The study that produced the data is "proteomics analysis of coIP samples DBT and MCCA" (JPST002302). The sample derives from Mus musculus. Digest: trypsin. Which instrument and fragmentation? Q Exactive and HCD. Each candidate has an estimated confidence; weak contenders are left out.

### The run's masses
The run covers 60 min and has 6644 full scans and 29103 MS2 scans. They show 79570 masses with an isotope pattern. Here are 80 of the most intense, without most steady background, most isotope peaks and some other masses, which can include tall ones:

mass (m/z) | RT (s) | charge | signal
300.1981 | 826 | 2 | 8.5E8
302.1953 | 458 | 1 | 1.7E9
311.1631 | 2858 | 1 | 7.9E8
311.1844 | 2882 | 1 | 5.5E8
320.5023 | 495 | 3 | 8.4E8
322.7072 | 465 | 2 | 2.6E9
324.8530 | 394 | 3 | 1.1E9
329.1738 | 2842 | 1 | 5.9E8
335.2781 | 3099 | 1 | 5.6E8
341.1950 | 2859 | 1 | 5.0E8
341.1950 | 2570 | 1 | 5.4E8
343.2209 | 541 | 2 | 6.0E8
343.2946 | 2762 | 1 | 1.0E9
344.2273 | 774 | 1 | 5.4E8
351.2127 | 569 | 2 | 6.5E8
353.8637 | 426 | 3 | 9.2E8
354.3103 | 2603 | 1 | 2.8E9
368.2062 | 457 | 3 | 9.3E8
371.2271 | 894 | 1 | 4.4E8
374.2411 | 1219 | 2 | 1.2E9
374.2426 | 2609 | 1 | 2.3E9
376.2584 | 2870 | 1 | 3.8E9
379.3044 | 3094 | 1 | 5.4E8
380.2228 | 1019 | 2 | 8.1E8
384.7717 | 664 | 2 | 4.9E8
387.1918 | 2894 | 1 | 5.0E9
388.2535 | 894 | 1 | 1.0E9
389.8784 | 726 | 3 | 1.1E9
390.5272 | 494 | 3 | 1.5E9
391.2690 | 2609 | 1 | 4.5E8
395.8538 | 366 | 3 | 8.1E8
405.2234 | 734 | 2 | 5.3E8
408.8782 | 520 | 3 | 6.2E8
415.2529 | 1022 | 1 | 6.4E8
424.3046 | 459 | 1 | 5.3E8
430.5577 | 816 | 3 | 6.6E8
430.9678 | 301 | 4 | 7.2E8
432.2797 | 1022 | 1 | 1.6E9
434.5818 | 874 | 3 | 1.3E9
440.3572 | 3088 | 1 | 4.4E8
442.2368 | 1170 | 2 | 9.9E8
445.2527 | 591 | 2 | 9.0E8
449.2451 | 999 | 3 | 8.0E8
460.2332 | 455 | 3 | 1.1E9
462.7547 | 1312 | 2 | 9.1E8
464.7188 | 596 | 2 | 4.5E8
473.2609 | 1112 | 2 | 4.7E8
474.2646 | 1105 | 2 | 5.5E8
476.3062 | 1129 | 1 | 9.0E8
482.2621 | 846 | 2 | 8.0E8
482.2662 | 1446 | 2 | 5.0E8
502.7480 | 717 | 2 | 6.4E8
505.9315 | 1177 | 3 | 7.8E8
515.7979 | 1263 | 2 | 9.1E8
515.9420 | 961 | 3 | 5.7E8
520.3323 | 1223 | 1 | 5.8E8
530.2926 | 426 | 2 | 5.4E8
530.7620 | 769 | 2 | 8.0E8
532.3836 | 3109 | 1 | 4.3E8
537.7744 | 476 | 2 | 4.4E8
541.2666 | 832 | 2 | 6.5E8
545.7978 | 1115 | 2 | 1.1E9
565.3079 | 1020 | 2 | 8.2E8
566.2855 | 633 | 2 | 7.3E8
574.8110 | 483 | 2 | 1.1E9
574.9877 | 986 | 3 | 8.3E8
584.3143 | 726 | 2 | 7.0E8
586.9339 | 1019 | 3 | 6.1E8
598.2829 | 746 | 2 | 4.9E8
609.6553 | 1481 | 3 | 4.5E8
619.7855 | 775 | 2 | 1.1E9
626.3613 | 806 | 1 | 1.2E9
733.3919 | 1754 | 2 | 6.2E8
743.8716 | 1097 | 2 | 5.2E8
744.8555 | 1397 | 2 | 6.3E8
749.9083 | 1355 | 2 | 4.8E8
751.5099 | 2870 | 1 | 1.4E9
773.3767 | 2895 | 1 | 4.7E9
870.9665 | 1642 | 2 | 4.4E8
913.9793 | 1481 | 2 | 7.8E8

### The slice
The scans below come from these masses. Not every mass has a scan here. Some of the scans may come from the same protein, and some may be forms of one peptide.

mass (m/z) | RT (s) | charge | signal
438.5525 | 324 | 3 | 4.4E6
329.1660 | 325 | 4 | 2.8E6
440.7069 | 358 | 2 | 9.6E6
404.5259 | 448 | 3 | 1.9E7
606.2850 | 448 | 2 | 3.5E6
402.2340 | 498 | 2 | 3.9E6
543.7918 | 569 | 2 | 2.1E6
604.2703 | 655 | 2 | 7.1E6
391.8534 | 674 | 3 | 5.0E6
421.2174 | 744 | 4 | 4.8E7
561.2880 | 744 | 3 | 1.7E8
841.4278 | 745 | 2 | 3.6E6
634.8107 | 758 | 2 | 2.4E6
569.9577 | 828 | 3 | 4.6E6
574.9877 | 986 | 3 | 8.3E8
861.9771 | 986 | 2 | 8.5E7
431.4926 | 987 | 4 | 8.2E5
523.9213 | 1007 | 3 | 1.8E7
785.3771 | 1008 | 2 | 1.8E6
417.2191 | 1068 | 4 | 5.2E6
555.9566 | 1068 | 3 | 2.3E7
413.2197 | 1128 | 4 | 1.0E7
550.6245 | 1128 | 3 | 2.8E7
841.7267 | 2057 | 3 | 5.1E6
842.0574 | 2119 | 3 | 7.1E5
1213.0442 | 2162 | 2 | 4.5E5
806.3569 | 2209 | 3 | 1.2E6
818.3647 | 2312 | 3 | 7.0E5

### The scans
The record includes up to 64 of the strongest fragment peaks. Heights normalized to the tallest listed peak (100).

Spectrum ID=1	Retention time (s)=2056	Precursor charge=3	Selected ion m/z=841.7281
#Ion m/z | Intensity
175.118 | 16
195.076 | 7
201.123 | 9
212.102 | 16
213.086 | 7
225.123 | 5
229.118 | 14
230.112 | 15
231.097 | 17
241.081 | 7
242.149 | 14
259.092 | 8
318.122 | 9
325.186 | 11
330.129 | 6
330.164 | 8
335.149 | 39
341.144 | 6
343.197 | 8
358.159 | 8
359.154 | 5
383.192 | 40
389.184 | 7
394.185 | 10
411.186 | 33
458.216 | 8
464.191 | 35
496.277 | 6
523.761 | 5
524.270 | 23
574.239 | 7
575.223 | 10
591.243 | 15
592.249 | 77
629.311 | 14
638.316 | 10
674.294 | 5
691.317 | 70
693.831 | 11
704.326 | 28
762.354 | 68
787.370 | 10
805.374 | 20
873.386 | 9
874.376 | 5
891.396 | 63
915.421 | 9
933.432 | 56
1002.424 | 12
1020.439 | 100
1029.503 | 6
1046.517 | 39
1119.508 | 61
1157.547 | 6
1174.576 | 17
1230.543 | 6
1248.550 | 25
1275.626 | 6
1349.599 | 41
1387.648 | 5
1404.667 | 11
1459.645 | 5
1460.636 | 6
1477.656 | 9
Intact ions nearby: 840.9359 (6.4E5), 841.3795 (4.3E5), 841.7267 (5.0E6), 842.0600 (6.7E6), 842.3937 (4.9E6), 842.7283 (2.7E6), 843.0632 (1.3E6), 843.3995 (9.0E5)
Ranking:
1) KMESDLTQLQTEVEEAVQEC[Carbamidomethyl]R, probability 99%
From: Myosin-6 (Myh6, Q02566)
Peak assignments: y1 175.118, int. DL-CO 201.123, int. TQ-H2O 212.102, int. TE-H2O 213.086, int. DL 229.118, int. TQ 230.112, int. TE 231.097, int. EE-H2O 241.081, int. QL 242.149, int. EE 259.092, y2-NH3 318.122, int. LTQ-H2O 325.186, int. EEA 330.129, int. DLT 330.164, y2 335.149, int. QTE-H2O 341.144, int. LTQ 343.197, int. EVE 358.159, int. QTE 359.154, b3 389.184, b7-H2O++ 394.185, b8-H2O++ 458.216, y3 464.191, b9++ 523.761, y4-H2O 574.239, y4-NH3 575.223, b5 591.243, y4 592.249, b11-H2O++ 629.311, b11++ 638.316, y5-NH3 674.294, y5 691.317, b12-H2O++ 693.831, b6 704.326, y6 762.354, b7-H2O 787.370, b7 805.374, y7-H2O 873.386, y7-NH3 874.376, y7 891.396, b8-H2O 915.421, b8 933.432, y8-H2O 1002.424, y8 1020.439, b9 1046.517, y9 1119.508, b10-NH3 1157.547, b10 1174.576, y10-H2O 1230.543, y10 1248.550, b11 1275.626, y11 1349.599, b12-NH3 1387.648, b12 1404.667, y12-H2O 1459.645, y12-NH3 1460.636, y12 1477.656

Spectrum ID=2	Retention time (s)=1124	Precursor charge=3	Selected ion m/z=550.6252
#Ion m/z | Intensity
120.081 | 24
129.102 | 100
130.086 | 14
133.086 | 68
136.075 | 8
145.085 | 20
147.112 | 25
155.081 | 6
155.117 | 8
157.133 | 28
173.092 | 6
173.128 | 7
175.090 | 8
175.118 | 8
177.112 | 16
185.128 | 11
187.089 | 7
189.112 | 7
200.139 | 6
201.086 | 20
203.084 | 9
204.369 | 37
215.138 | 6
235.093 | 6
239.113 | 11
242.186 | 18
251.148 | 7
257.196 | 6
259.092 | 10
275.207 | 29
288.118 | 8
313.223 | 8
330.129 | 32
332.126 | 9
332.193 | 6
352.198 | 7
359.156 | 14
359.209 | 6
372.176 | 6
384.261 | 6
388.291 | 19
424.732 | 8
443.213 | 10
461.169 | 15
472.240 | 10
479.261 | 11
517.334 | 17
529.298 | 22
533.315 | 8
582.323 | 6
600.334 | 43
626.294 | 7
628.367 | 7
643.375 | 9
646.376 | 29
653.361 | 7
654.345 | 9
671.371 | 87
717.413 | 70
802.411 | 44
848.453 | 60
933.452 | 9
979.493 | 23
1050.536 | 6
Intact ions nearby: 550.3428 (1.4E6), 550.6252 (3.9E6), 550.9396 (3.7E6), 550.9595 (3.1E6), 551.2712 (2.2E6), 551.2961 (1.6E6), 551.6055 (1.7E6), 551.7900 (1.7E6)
Ranking:
1) KAITDAAMMAEELKK, probability 99%
From: Myosin-6 (Myh6, Q02566) (or a close relative)
Peak assignments: y1-H2O 129.102, y1-NH3 130.086, y1 147.112, int. AI-CO 157.133, int. AE-CO 173.092, int. AM-CO 175.090, int. AI 185.128, b2 200.139, int. AE 201.086, int. AM 203.084, int. IT 215.138, int. LK 242.186, y2-H2O 257.196, int. EE 259.092, y2 275.207, int. TDA 288.118, b3 313.223, int. AEE 330.129, int. MAE 332.126, int. TDAA 359.156, y6++ 359.209, int. EEL 372.176, y3 388.291, y7++ 424.732, int. AEEL 443.213, int. MAEE 461.169, y4 517.334, b5 529.298, b6-H2O 582.323, b6 600.334, y5-H2O 628.367, a7 643.375, y5 646.376, b7-H2O 653.361, b7-NH3 654.345, b7 671.371, y6 717.413, b8 802.411, y7 848.453, b9 933.452, y8 979.493, y9 1050.536

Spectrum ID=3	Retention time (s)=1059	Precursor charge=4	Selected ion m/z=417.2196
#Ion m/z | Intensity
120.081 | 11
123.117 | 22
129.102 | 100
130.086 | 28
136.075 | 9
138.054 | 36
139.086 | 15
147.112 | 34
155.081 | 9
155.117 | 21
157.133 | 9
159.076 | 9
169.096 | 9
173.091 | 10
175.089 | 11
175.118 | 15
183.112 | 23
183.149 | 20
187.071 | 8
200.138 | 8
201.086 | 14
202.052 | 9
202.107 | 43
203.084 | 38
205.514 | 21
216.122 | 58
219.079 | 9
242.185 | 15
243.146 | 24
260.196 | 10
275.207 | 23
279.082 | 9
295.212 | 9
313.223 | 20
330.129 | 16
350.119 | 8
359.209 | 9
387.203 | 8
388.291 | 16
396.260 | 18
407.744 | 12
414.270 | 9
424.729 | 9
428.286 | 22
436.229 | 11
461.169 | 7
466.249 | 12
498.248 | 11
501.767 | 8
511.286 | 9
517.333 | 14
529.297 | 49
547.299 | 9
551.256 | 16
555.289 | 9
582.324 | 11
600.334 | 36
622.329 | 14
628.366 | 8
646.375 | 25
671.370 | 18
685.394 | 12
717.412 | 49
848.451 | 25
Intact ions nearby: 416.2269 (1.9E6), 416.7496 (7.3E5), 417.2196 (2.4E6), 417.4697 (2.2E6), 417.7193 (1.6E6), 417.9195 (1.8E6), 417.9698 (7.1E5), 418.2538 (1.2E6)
Compared with scan 2, the neutral mass is about 16.00 Da heavier. Recurring here: scan 2's y2, y3, y4, y5, y6, y6++, y7 and y7++.
Ranking:
1) KAITDAAM[Oxidation]MAEELKK, probability 98%
From: Myosin-6 (Myh6, Q02566) (or a close relative)
Peak assignments: y1-H2O 129.102, y1-NH3 130.086, y1 147.112, b2-NH3 183.112, b2 200.138, y2 275.207, b3-H2O 295.212, b3 313.223, int. AEE 330.129, int. AM[Oxidation]M 350.119, y6++ 359.209, y3 388.291, b4-H2O 396.260, b4 414.270, y7++ 424.729, int. MAEE 461.169, y8-CH4SO++ 466.249, y8++ 498.248, b5-H2O 511.286, y4 517.333, b5 529.297, b6-H2O 582.324, b6 600.334, y5-H2O 628.366, y5 646.375, b7 671.370, y6 717.412, y7 848.451

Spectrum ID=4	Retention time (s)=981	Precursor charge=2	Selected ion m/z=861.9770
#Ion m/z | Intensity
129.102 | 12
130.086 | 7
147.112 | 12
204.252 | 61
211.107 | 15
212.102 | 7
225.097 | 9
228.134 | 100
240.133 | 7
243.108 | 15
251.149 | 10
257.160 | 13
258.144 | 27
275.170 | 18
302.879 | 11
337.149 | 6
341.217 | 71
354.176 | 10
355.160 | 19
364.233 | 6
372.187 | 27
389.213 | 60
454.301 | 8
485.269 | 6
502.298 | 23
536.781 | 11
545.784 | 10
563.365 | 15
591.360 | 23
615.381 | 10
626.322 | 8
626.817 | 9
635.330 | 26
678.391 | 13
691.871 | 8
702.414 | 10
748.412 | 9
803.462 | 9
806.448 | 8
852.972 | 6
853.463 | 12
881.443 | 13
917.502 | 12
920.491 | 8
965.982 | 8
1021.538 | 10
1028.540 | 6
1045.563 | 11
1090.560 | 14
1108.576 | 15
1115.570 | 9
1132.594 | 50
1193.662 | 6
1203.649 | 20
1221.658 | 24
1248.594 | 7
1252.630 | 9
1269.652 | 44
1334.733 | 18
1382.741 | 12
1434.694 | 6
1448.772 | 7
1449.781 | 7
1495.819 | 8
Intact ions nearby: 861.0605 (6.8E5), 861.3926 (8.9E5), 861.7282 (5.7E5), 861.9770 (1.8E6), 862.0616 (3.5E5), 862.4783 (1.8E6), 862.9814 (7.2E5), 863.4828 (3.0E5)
Ranking:
1) VQLLHSQNTSLINQK, probability 99%
From: Myosin-6 (Myh6, Q02566) (or a close relative)
Peak assignments: y1-H2O 129.102, y1-NH3 130.086, y1 147.112, b2-NH3 211.107, int. HS 225.097, b2 228.134, int. QN 243.108, int. LH 251.149, y2-H2O 257.160, y2-NH3 258.144, y2 275.170, b3 341.217, int. LLH 364.233, y3-NH3 372.187, y3 389.213, b4 454.301, y4-NH3 485.269, y4 502.298, b10-H2O++ 545.784, a5 563.365, b5 591.360, y5 615.381, y11-H2O++ 626.322, y11-NH3++ 626.817, y11++ 635.330, b6 678.391, y12++ 691.871, y6 702.414, y13++ 748.412, y7 803.462, b7 806.448, precursor-H2O++ 852.972, precursor-NH3++ 853.463, y8 917.502, b8 920.491, b9 1021.538, y9-NH3 1028.540, y9 1045.563, b10-H2O 1090.560, b10 1108.576, y10-NH3 1115.570, y10 1132.594, a11 1193.662, b11-H2O 1203.649, b11 1221.658, y11-NH3 1252.630, y11 1269.652, b12 1334.733, y12 1382.741, b13 1448.772, b13 iso1 1449.781, y13 1495.819

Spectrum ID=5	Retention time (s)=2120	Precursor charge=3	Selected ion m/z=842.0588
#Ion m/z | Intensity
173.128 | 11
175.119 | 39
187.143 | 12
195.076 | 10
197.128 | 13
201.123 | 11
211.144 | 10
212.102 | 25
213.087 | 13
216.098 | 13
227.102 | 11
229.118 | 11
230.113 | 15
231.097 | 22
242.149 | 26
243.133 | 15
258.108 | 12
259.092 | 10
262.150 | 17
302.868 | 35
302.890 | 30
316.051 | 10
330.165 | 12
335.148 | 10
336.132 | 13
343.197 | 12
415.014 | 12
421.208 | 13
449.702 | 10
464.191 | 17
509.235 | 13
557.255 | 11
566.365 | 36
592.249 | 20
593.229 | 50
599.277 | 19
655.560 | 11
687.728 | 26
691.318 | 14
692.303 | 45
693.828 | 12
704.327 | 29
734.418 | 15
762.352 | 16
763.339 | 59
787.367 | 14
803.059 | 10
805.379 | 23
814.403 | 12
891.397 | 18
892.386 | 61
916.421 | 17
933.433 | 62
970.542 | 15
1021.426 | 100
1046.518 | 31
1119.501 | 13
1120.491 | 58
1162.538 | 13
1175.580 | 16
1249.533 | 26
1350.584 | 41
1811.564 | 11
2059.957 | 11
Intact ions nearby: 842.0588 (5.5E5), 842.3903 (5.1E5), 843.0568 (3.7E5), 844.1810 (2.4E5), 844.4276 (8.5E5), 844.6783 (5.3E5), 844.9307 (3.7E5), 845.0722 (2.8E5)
Against scan 1, the neutral mass is about 0.99 Da heavier. The peaks in common include scan 1's b6, b7, b8, b9, y1, y2 and y3. Moved by the same mass: scan 1's y4 to 593.229, y5 to 692.303, y6 to 763.339, y7 to 892.386, y8 to 1021.426.
Ranking:
1) KMESDLTQLQTEVEEAVQ[Deamidated]EC[Carbamidomethyl]R, probability 95%
From: Myosin-6 (Myh6, Q02566)
Peak assignments: y1 175.119, int. DL-CO 201.123, int. TQ-H2O 212.102, int. TE-H2O 213.087, int. DL 229.118, int. TQ 230.113, int. TE 231.097, int. QL 242.149, int. EE 259.092, int. DLT 330.165, y2 335.148, int. LTQ 343.197, y3 464.191, y4 593.229, y5 692.303, b12-H2O++ 693.828, b6 704.327, y6 763.339, b7-H2O 787.367, b7 805.379, y7 892.386, b8 933.433, y8 1021.426, b9 1046.518, y9 1120.491, y10 1249.533, y11 1350.584

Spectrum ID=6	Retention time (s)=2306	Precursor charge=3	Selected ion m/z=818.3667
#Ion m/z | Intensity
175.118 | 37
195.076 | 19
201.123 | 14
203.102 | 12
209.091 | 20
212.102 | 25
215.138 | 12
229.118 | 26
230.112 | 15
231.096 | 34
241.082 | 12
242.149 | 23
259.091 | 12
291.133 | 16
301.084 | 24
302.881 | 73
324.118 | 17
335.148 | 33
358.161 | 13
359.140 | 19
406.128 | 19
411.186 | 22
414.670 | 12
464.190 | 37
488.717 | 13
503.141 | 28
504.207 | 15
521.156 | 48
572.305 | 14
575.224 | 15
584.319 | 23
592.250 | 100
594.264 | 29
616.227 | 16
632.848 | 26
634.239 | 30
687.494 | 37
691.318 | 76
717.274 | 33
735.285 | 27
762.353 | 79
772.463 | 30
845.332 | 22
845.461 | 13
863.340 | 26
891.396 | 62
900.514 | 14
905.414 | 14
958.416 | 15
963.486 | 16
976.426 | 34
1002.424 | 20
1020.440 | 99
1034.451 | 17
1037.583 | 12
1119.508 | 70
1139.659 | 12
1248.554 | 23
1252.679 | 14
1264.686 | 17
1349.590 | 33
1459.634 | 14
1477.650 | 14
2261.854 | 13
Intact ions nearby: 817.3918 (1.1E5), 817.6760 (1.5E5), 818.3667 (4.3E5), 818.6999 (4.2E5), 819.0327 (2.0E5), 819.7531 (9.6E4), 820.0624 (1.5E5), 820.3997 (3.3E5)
Compared with scan 1, this peptide measures about 70.08 Da lighter. Shared peaks include that scan's y5, y6, y7, y8, y9, y10, y11 and y12. Shifted by that mass: scan 1's b5 to 521.156 (b4 here), b6 to 634.239 (b5 here), b7 to 735.285 (b6 here), b8 to 863.340 (b7 here), b9 to 976.426 (b8 here).
Ranking:
1) [Acetyl]-M[Oxidation]ESDLTQLQTEVEEAVQEC[Carbamidomethyl]R, probability 70%
From: Myosin-6 (Myh6, Q02566), if the peptide is right
Peak assignments: y1 175.118, int. DL-CO 201.123, int. TE-CO 203.102, int. TQ-H2O 212.102, int. LT 215.138, int. DL 229.118, int. TQ 230.112, int. TE 231.096, int. EE-H2O 241.082, int. QL 242.149, int. EE 259.091, b2-H2O 301.084, y2 335.148, int. EVE 358.161, b3 406.128, y3 464.190, b4-H2O 503.141, b4 521.156, y4-NH3 575.224, y4 592.250, b5-H2O 616.227, b5 634.239, y5 691.318, b6-H2O 717.274, b6 735.285, y6 762.353, b7-H2O 845.332, b7 863.340, y7 891.396, b8-H2O 958.416, b8 976.426, y8-H2O 1002.424, y8 1020.440, y9 1119.508, y10 1248.554, y11 1349.590, y12-H2O 1459.634, y12 1477.650

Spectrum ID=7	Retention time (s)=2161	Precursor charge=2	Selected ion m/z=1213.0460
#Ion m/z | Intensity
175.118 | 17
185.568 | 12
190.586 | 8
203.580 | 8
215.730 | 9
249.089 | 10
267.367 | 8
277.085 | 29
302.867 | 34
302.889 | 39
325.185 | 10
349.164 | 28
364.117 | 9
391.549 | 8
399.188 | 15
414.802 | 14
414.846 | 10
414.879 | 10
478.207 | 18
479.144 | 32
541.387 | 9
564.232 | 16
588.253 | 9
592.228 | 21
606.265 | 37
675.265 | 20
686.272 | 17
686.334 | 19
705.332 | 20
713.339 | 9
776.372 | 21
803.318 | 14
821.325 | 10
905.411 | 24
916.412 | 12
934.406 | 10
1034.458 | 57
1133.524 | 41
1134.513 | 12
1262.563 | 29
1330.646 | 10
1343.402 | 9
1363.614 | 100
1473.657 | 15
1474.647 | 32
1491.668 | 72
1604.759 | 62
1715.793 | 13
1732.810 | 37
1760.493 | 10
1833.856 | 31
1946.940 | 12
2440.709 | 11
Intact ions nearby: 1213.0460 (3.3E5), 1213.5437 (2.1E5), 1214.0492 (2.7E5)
Ranking:
1) M[Oxidation]ESDLTQLQTEVEEAVQEC[Propionamide]R, probability 90%
From: Myosin-6 (Myh6, Q02566)
Peak assignments: y1 175.118, a2 249.089, b2 277.085, y2 349.164, b3 364.117, y3 478.207, b4 479.144, a5 564.232, y4-H2O 588.253, b5 592.228, y4 606.265, b6-H2O 675.265, y5 705.332, y6 776.372, b7-H2O 803.318, b7 821.325, y7 905.411, b8-H2O 916.412, b8 934.406, y8 1034.458, y9 1133.524, y10 1262.563, y11 1363.614, y12-H2O 1473.657, y12-NH3 1474.647, y12 1491.668, y13 1604.759, y14-NH3 1715.793, y14 1732.810, y15 1833.856, y16 1946.940

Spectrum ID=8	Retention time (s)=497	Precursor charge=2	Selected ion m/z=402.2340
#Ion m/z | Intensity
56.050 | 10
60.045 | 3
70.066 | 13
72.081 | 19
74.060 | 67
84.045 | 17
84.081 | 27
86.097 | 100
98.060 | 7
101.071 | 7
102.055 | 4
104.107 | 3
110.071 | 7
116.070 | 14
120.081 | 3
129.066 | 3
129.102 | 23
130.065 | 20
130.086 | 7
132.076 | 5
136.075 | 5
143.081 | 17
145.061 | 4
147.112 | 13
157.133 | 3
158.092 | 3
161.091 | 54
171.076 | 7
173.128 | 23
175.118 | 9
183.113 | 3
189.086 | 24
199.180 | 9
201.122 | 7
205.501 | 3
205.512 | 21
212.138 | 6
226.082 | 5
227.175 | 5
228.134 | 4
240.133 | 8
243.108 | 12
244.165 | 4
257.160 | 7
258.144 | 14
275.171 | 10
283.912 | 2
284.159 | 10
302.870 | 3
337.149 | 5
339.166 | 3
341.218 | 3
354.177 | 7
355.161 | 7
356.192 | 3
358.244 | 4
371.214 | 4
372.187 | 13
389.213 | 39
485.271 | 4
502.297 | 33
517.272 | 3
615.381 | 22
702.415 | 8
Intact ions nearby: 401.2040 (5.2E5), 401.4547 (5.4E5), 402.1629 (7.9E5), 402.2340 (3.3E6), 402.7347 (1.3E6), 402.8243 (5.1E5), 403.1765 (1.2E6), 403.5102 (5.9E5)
Compared with scan 4, this peptide measures about 919.49 Da lighter. Recurring here: that scan's y1, y2, y3, y4, y5 and y6. Shifted by that mass: scan 4's b10 to 189.086 (b2 here).
Ranking:
1) TSLINQK, probability 99%
From: Myosin-6 (Myh6, Q02566) (or a close relative)
Peak assignments: S immonium 60.045, a1 74.060, Q-NH3 immonium 84.045, K-NH3 immonium 84.081, L/I immonium 86.097, Q immonium 101.071, y1-H2O 129.102, y1-NH3 130.086, y1 147.112, a2 161.091, b2-H2O 171.076, int. SL-CO 173.128, int. SL-H2O 183.113, b2 189.086, int. LI-CO 199.180, int. SL 201.122, int. LI 227.175, int. IN 228.134, int. NQ 243.108, y2-H2O 257.160, y2-NH3 258.144, y2 275.171, b3-H2O 284.159, int. LIN 341.218, int. INQ 356.192, y3-NH3 372.187, y3 389.213, y4-NH3 485.271, y4 502.297, y5 615.381, y6 702.415

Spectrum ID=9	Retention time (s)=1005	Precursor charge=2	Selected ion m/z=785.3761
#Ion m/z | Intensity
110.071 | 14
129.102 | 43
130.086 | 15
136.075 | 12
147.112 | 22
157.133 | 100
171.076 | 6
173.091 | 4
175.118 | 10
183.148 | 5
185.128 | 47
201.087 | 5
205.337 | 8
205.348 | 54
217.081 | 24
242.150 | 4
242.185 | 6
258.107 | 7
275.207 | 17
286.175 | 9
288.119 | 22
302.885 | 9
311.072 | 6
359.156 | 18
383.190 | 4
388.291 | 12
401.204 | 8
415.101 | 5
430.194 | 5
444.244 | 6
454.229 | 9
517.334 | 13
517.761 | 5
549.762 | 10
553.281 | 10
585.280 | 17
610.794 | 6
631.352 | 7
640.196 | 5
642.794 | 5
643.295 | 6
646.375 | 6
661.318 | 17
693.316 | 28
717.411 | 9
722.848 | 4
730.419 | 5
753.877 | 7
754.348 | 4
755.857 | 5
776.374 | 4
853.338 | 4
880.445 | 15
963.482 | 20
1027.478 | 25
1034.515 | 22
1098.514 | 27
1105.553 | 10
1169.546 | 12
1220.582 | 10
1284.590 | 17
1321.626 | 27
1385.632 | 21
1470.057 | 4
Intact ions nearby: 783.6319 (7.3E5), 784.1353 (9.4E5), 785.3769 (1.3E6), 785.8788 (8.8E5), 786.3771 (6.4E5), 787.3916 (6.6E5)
Compared with scan 3, this peptide measures about 96.11 Da lighter. Recurring here: scan 3's y1, y2, y3, y4, y5 and y6.
Ranking:
1) AITDAAM[Oxidation]M[Dioxidation]AEELKK, probability 90%
From: Myosin-6 (Myh6, Q02566) (or a close relative)
Peak assignments: y1-H2O 129.102, y1-NH3 130.086, y1 147.112, a2 157.133, int. AE-CO 173.091, b2 185.128, int. AE 201.087, int. TD 217.081, int. LK 242.185, int. DAA 258.107, y2 275.207, b3 286.175, int. TDA 288.119, int. M[Oxidation]M[Dioxidation] 311.072, int. TDAA 359.156, b4-H2O 383.190, y3 388.291, b4 401.204, b5-H2O 454.229, y4 517.334, y9-CH4SO++ 517.761, y9++ 549.762, y10-CH4SO++ 553.281, y10++ 585.280, y11-CH4SO++ 610.794, y11++ 642.794, y11++ iso1 643.295, y5 646.375, y12-CH4SO++ 661.318, y12++ 693.316, y6 717.411, precursor-H2O++ 776.374, b8 853.338, y7 880.445, y8-CH4SO 963.482, y8 1027.478, y9-CH4SO 1034.515, y9 1098.514, y10-CH4SO 1105.553, y10 1169.546, y11-CH4SO 1220.582, y12-CH4SO 1321.626, y12 1385.632

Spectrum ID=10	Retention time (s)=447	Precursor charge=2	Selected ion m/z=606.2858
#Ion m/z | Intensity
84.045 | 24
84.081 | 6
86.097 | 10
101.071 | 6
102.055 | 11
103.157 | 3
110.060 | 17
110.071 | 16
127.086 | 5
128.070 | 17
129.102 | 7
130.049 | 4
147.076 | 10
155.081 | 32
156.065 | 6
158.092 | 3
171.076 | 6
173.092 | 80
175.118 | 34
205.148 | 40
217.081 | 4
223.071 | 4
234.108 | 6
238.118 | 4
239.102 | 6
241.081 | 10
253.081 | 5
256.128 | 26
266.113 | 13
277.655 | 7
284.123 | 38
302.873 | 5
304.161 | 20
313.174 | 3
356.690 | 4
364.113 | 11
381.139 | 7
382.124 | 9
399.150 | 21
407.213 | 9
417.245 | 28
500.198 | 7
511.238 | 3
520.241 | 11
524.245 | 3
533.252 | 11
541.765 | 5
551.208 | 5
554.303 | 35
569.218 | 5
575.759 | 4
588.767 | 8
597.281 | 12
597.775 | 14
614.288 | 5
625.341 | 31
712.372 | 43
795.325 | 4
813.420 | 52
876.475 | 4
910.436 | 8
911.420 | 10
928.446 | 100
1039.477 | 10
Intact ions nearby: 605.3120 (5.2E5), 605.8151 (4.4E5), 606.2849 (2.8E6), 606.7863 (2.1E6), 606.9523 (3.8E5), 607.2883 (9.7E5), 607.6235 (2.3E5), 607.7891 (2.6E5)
Ranking:
1) [Delta:H(2)C(2)]-EQDTSAHLER, probability 85%
From: Myosin-6 (Myh6, Q02566) (or a close relative)
Peak assignments: E-H2O immonium 84.045, L/I immonium 86.097, Q immonium 101.071, E immonium 102.055, H immonium 110.071, a1 128.070, b1 156.065, y1-NH3 158.092, y1 175.118, int. DT 217.081, a2 256.128, b2-H2O 266.113, b2 284.123, y2 304.161, y5++ 313.174, y6++ 356.690, b3-H2O 381.139, b3-NH3 382.124, b3 399.150, y7++ 407.213, y3 417.245, b4 500.198, y9-NH3++ 520.241, y4 554.303, b5-H2O 569.218, precursor-H2O++ 597.281, precursor-NH3++ 597.775, y5 625.341, y6 712.372, b7 795.325, y7 813.420, y8-H2O 910.436, y8-NH3 911.420, y8 928.446, y9-NH3 1039.477

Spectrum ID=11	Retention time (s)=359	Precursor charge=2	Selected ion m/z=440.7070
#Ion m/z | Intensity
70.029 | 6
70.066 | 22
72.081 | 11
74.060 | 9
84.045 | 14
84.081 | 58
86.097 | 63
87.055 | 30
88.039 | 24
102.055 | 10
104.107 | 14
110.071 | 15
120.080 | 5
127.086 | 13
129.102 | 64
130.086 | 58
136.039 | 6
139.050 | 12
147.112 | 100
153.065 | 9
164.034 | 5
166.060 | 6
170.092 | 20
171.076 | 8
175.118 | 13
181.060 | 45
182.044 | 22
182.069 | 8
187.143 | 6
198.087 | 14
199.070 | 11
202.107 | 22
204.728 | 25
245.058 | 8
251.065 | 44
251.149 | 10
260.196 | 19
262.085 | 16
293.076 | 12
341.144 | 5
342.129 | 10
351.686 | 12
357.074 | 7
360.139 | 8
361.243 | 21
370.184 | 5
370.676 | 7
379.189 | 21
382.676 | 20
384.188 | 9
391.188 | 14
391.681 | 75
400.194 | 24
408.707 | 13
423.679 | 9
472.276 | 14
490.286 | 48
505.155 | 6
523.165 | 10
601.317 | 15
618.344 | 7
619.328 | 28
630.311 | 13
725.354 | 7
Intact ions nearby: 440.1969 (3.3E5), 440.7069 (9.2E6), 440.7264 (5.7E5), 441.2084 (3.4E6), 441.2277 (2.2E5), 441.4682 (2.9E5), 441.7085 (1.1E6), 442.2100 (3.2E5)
Ranking:
1) NM[Oxidation]EQ[Deamidated]TIK, probability 99%
From: Myosin-6 (Myh6, Q02566) (or a close relative)
Peak assignments: T immonium 74.060, E-H2O immonium 84.045, K-NH3 immonium 84.081, L/I immonium 86.097, a1 87.055, E immonium 102.055, y1-H2O 129.102, y1-NH3 130.086, y1 147.112, b2-CH4SO 198.087, b2-NH3 245.058, y2 260.196, b2 262.085, int. EQ[Deamidated]T-H2O 342.129, int. EQ[Deamidated]T 360.139, y3 361.243, precursor-CH4SO++ 408.707, y4-H2O 472.276, y4 490.286, y5-H2O 601.317, y5 619.328

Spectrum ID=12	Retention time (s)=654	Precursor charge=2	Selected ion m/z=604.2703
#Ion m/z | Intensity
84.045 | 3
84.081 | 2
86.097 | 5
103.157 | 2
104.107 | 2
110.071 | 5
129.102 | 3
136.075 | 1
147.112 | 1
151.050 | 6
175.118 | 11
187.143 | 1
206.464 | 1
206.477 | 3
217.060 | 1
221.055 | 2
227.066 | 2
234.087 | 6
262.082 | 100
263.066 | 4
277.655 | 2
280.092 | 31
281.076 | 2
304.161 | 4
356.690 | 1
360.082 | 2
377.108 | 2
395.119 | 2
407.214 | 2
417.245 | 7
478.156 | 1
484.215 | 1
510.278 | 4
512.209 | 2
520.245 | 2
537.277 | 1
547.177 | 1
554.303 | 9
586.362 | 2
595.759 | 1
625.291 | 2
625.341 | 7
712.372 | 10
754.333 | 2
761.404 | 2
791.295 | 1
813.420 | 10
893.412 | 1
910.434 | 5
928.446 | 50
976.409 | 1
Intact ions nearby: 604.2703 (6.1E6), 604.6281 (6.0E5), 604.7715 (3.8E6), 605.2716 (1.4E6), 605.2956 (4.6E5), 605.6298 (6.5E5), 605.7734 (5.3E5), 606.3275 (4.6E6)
Compared with scan 10, the neutral mass is about 4.03 Da lighter. Recurring here: scan 10's y3, y4, y5, y6, y6++, y7, y7++ and y8. Shifted by that mass: that scan's b2 to 280.092, b3 to 395.119, b7 to 791.295.
Ranking:
1) EQDTSAHLER plus a sodium ion in place of a proton (+21.982 Da), site not determined, probability 90%
From: Myosin-6 (Myh6, Q02566) (or a close relative)
Peak assignments: E-H2O immonium 84.045, L/I immonium 86.097, H immonium 110.071, y1 175.118, b2-H2O 262.082, b2-NH3 263.066, b2 280.092, y2 304.161, y6++ 356.690, b3-H2O 377.108, b3 395.119, y7++ 407.214, y3 417.245, b4-H2O 478.156, y9-NH3++ 520.245, y4-NH3 537.277, y4 554.303, precursor-NH3++ 595.759, y5 625.341, y6 712.372, b7 791.295, y7 813.420, y8-H2O 910.434, y8 928.446

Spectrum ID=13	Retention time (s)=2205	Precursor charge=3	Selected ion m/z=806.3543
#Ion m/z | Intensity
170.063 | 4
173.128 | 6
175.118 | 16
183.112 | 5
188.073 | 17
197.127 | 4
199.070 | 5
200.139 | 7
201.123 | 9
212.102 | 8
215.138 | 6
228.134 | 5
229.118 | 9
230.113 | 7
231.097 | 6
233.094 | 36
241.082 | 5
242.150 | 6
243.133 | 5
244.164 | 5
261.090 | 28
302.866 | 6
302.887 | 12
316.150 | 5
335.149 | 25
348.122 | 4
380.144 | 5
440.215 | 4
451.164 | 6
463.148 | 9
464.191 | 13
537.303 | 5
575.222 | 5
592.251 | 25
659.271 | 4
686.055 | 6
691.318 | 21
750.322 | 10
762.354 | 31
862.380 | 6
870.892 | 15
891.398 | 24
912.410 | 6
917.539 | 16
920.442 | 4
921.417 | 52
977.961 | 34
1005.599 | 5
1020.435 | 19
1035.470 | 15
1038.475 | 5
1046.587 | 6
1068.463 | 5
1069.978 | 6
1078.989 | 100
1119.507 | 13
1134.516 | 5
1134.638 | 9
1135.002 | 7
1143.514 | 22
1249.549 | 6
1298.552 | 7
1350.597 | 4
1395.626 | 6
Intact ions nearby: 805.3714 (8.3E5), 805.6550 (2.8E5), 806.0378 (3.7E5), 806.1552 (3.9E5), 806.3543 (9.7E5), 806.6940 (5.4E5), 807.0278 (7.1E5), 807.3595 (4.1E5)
Against scan 1, the neutral mass is about 106.12 Da lighter. Shared peaks include that scan's y2, y3, y4, y5, y6, y7, y8 and y9. Shifted by that mass: that scan's b12 to 1298.552 (b11 here).
Ranking:
1) MESDLTQLQTEVEEAVQEC[Carbamidomethyl]R, carrying a sodium ion in place of a proton (+21.982 Da) at an undetermined site, probability 90%
From: Myosin-6 (Myh6, Q02566)
Peak assignments: y1 175.118, int. LT-H2O 197.127, int. VQ-CO 200.139, int. DL-CO 201.123, int. TQ-H2O 212.102, int. LT 215.138, int. VQ 228.134, int. DL 229.118, int. TQ 230.113, a2 233.094, int. QL 242.150, b2 261.090, int. SDL 316.150, y2 335.149, b3 348.122, int. E[Cation:Na]VE 380.144, b4 463.148, y3 464.191, y4-NH3 575.222, y4 592.251, b6-H2O 659.271, y5 691.318, y12++ 750.322, y6 762.354, y14-NH3++ 862.380, y14++ 870.892, y7 891.398, y15-H2O++ 912.410, y15++ 921.417, y16++ 977.961, y8 1020.435, y17++ 1035.470, y18-H2O++ 1069.978, y18++ 1078.989, y9 1119.507, y19-NH3++ 1135.002, y19++ 1143.514, b11 1298.552

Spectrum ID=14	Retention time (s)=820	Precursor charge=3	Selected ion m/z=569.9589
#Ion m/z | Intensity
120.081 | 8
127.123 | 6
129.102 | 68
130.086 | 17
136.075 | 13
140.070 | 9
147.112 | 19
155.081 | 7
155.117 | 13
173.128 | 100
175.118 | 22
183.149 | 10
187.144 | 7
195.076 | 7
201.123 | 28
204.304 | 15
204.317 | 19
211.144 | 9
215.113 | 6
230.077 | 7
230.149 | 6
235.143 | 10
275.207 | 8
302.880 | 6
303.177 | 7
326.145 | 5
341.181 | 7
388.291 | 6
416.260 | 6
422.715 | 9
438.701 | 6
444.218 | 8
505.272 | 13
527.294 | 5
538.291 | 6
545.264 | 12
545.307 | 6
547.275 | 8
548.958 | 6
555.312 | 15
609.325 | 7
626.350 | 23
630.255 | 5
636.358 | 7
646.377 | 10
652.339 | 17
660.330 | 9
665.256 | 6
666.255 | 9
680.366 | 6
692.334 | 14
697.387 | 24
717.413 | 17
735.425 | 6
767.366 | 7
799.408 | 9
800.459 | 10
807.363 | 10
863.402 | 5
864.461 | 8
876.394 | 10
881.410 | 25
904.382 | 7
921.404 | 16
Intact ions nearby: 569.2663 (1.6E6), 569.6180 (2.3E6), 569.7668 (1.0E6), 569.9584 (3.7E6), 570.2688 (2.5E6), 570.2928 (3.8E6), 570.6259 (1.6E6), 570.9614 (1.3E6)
Ranking: unknown

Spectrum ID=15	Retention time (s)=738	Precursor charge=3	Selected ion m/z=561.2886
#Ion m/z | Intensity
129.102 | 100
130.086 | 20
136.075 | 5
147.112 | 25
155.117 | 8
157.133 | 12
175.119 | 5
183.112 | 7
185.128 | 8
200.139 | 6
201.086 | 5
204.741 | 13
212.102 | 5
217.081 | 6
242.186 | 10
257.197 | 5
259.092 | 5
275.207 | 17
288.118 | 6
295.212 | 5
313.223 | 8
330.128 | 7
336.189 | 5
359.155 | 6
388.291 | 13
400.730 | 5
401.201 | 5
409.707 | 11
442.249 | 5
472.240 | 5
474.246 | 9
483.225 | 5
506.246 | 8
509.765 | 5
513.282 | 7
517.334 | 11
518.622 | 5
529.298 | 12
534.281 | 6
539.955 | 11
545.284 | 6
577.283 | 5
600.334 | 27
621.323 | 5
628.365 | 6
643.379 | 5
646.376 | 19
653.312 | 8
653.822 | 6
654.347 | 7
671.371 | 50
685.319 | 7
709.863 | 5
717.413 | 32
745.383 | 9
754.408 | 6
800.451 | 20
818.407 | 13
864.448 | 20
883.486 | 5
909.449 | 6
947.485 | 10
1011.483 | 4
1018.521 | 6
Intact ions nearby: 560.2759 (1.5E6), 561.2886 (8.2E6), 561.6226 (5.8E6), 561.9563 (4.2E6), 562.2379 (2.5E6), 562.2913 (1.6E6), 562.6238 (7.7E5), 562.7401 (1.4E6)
Relative to scan 3, this peptide measures about 15.99 Da heavier. The peaks in common include that scan's b6, b7, y1, y2, y3, y4, y5 and y6. Moved by the same mass, divided by the ion's charge: scan 3's y7 to 864.448, y8++ to 506.246.
Ranking:
1) KAITDAAM[Oxidation]M[Oxidation]AEELKK, probability 99%
From: Myosin-6 (Myh6, Q02566) (or a close relative)
Peak assignments: y1-H2O 129.102, y1-NH3 130.086, y1 147.112, int. AI-CO 157.133, b2-NH3 183.112, int. AI 185.128, b2 200.139, int. AE 201.086, int. TD 217.081, int. LK 242.186, y2-H2O 257.197, int. EE 259.092, y2 275.207, int. TDA 288.118, b3-H2O 295.212, b3 313.223, int. AEE 330.128, b7++ 336.189, int. TDAA 359.155, y3 388.291, int. AITD 401.201, b8++ 409.707, y8-CH4SO++ 474.246, b9++ 483.225, y8++ 506.246, y4 517.334, b5 529.298, precursor-CH4SO+++ 539.955, y10-CH4SO++ 545.284, y10++ 577.283, b6 600.334, y5-H2O 628.365, a7 643.379, y5 646.376, b7-NH3 654.347, b7 671.371, y12++ 685.319, y6 717.413, b8-CH4SO 754.408, y7-CH4SO 800.451, b8 818.407, y7 864.448, y8-CH4SO 947.485, y8 1011.483, y9-CH4SO 1018.521

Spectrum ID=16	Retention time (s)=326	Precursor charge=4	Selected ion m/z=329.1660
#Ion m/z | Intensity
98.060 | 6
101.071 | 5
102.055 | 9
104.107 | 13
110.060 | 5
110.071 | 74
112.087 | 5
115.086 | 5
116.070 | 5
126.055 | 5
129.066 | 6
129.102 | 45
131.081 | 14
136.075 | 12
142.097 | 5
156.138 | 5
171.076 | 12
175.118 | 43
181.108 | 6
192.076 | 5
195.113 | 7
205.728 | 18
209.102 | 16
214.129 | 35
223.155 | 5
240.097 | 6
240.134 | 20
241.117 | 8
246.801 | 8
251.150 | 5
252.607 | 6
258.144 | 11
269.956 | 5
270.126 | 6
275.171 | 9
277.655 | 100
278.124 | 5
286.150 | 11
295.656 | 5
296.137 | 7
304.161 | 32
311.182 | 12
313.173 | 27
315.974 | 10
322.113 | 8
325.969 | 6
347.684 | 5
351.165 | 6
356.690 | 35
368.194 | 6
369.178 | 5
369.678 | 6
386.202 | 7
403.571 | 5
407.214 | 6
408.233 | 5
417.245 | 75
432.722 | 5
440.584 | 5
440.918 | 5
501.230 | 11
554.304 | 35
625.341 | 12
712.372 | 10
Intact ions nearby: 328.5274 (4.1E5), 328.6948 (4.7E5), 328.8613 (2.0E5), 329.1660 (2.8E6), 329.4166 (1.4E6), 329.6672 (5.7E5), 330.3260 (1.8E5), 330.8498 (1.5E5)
Relative to scan 10, the neutral mass is about 102.08 Da heavier. Shared peaks include scan 10's y2, y3, y4, y5, y5++, y6, y6++ and y7++. Moved by the same mass: scan 10's b1 to 258.144 (b2 here), b2 to 386.202 (b3 here), b3 to 501.230 (b4 here).
Ranking:
1) KEQDTSAHLER, probability 99%
From: Myosin-6 (Myh6, Q02566) (or a close relative)
Peak assignments: Q immonium 101.071, E immonium 102.055, H immonium 110.071, R-NH3 immonium 112.087, y1 175.118, int. AH-CO 181.108, int. AH 209.102, int. HL-CO 223.155, b2-H2O 240.134, b2-NH3 241.117, int. HL 251.150, b2 258.144, y4++ 277.655, int. SAH-H2O 278.124, y2-H2O 286.150, int. SAH 296.137, y2 304.161, y5++ 313.173, y6-H2O++ 347.684, y6++ 356.690, b3-H2O 368.194, b3-NH3 369.178, b3 386.202, y7++ 407.214, y3 417.245, b4 501.230, y4 554.304, y5 625.341, y6 712.372

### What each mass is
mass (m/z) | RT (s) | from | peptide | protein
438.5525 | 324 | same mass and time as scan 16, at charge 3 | KEQDTSAHLER | Myh6 (or a close relative)
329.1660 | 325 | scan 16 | KEQDTSAHLER | Myh6 (or a close relative)
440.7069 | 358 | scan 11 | NM[Oxidation]EQ[Deamidated]TIK | Myh6 (or a close relative)
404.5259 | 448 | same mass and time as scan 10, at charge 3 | [Delta:H(2)C(2)]-EQDTSAHLER | Myh6 (or a close relative)
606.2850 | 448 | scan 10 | [Delta:H(2)C(2)]-EQDTSAHLER | Myh6 (or a close relative)
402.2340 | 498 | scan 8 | TSLINQK | Myh6 (or a close relative)
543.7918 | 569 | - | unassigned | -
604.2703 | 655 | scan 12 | EQDTSAHLER, carrying a sodium ion in place of a proton (+21.982 Da) at an undetermined site | Myh6 (or a close relative)
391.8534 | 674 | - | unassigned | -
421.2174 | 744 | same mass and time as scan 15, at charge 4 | KAITDAAM[Oxidation]M[Oxidation]AEELKK | Myh6 (or a close relative)
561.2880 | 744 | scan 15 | KAITDAAM[Oxidation]M[Oxidation]AEELKK | Myh6 (or a close relative)
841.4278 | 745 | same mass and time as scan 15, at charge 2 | KAITDAAM[Oxidation]M[Oxidation]AEELKK | Myh6 (or a close relative)
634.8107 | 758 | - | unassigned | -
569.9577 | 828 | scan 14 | unassigned | -
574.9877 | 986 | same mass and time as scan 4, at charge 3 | VQLLHSQNTSLINQK | Myh6 (or a close relative)
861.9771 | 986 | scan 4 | VQLLHSQNTSLINQK | Myh6 (or a close relative)
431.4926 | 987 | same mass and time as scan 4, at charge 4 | VQLLHSQNTSLINQK | Myh6 (or a close relative)
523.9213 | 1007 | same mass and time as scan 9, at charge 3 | AITDAAM[Oxidation]M[Dioxidation]AEELKK | Myh6 (or a close relative)
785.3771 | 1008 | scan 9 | AITDAAM[Oxidation]M[Dioxidation]AEELKK | Myh6 (or a close relative)
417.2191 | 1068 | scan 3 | KAITDAAM[Oxidation]MAEELKK | Myh6 (or a close relative)
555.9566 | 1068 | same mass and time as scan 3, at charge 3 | KAITDAAM[Oxidation]MAEELKK | Myh6 (or a close relative)
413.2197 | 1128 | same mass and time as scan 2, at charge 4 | KAITDAAMMAEELKK | Myh6 (or a close relative)
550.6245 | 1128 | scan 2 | KAITDAAMMAEELKK | Myh6 (or a close relative)
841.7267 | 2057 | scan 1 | KMESDLTQLQTEVEEAVQEC[Carbamidomethyl]R | Myh6
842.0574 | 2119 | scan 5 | KMESDLTQLQTEVEEAVQ[Deamidated]EC[Carbamidomethyl]R | Myh6
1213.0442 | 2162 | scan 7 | M[Oxidation]ESDLTQLQTEVEEAVQEC[Propionamide]R | Myh6
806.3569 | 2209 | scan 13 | MESDLTQLQTEVEEAVQEC[Carbamidomethyl]R with a sodium ion in place of a proton (+21.982 Da) (unlocalised) | Myh6
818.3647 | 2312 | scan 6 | [Acetyl]-M[Oxidation]ESDLTQLQTEVEEAVQEC[Carbamidomethyl]R (uncertain) | Myh6, if the peptide is right

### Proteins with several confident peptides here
- Scans 1, 2, 3, 4, 5, 7, 8, 9, 10, 11, 12, 13, 15 and 16: 9 peptides of Myosin-6 (Myh6, Q02566). These scans cover residues 1715-1729, 1731-1751, 1759-1783 and 1787-1793 of its 1938 residues. 7 of the peptides could also come from a close relative. Scan 6 may belong here too.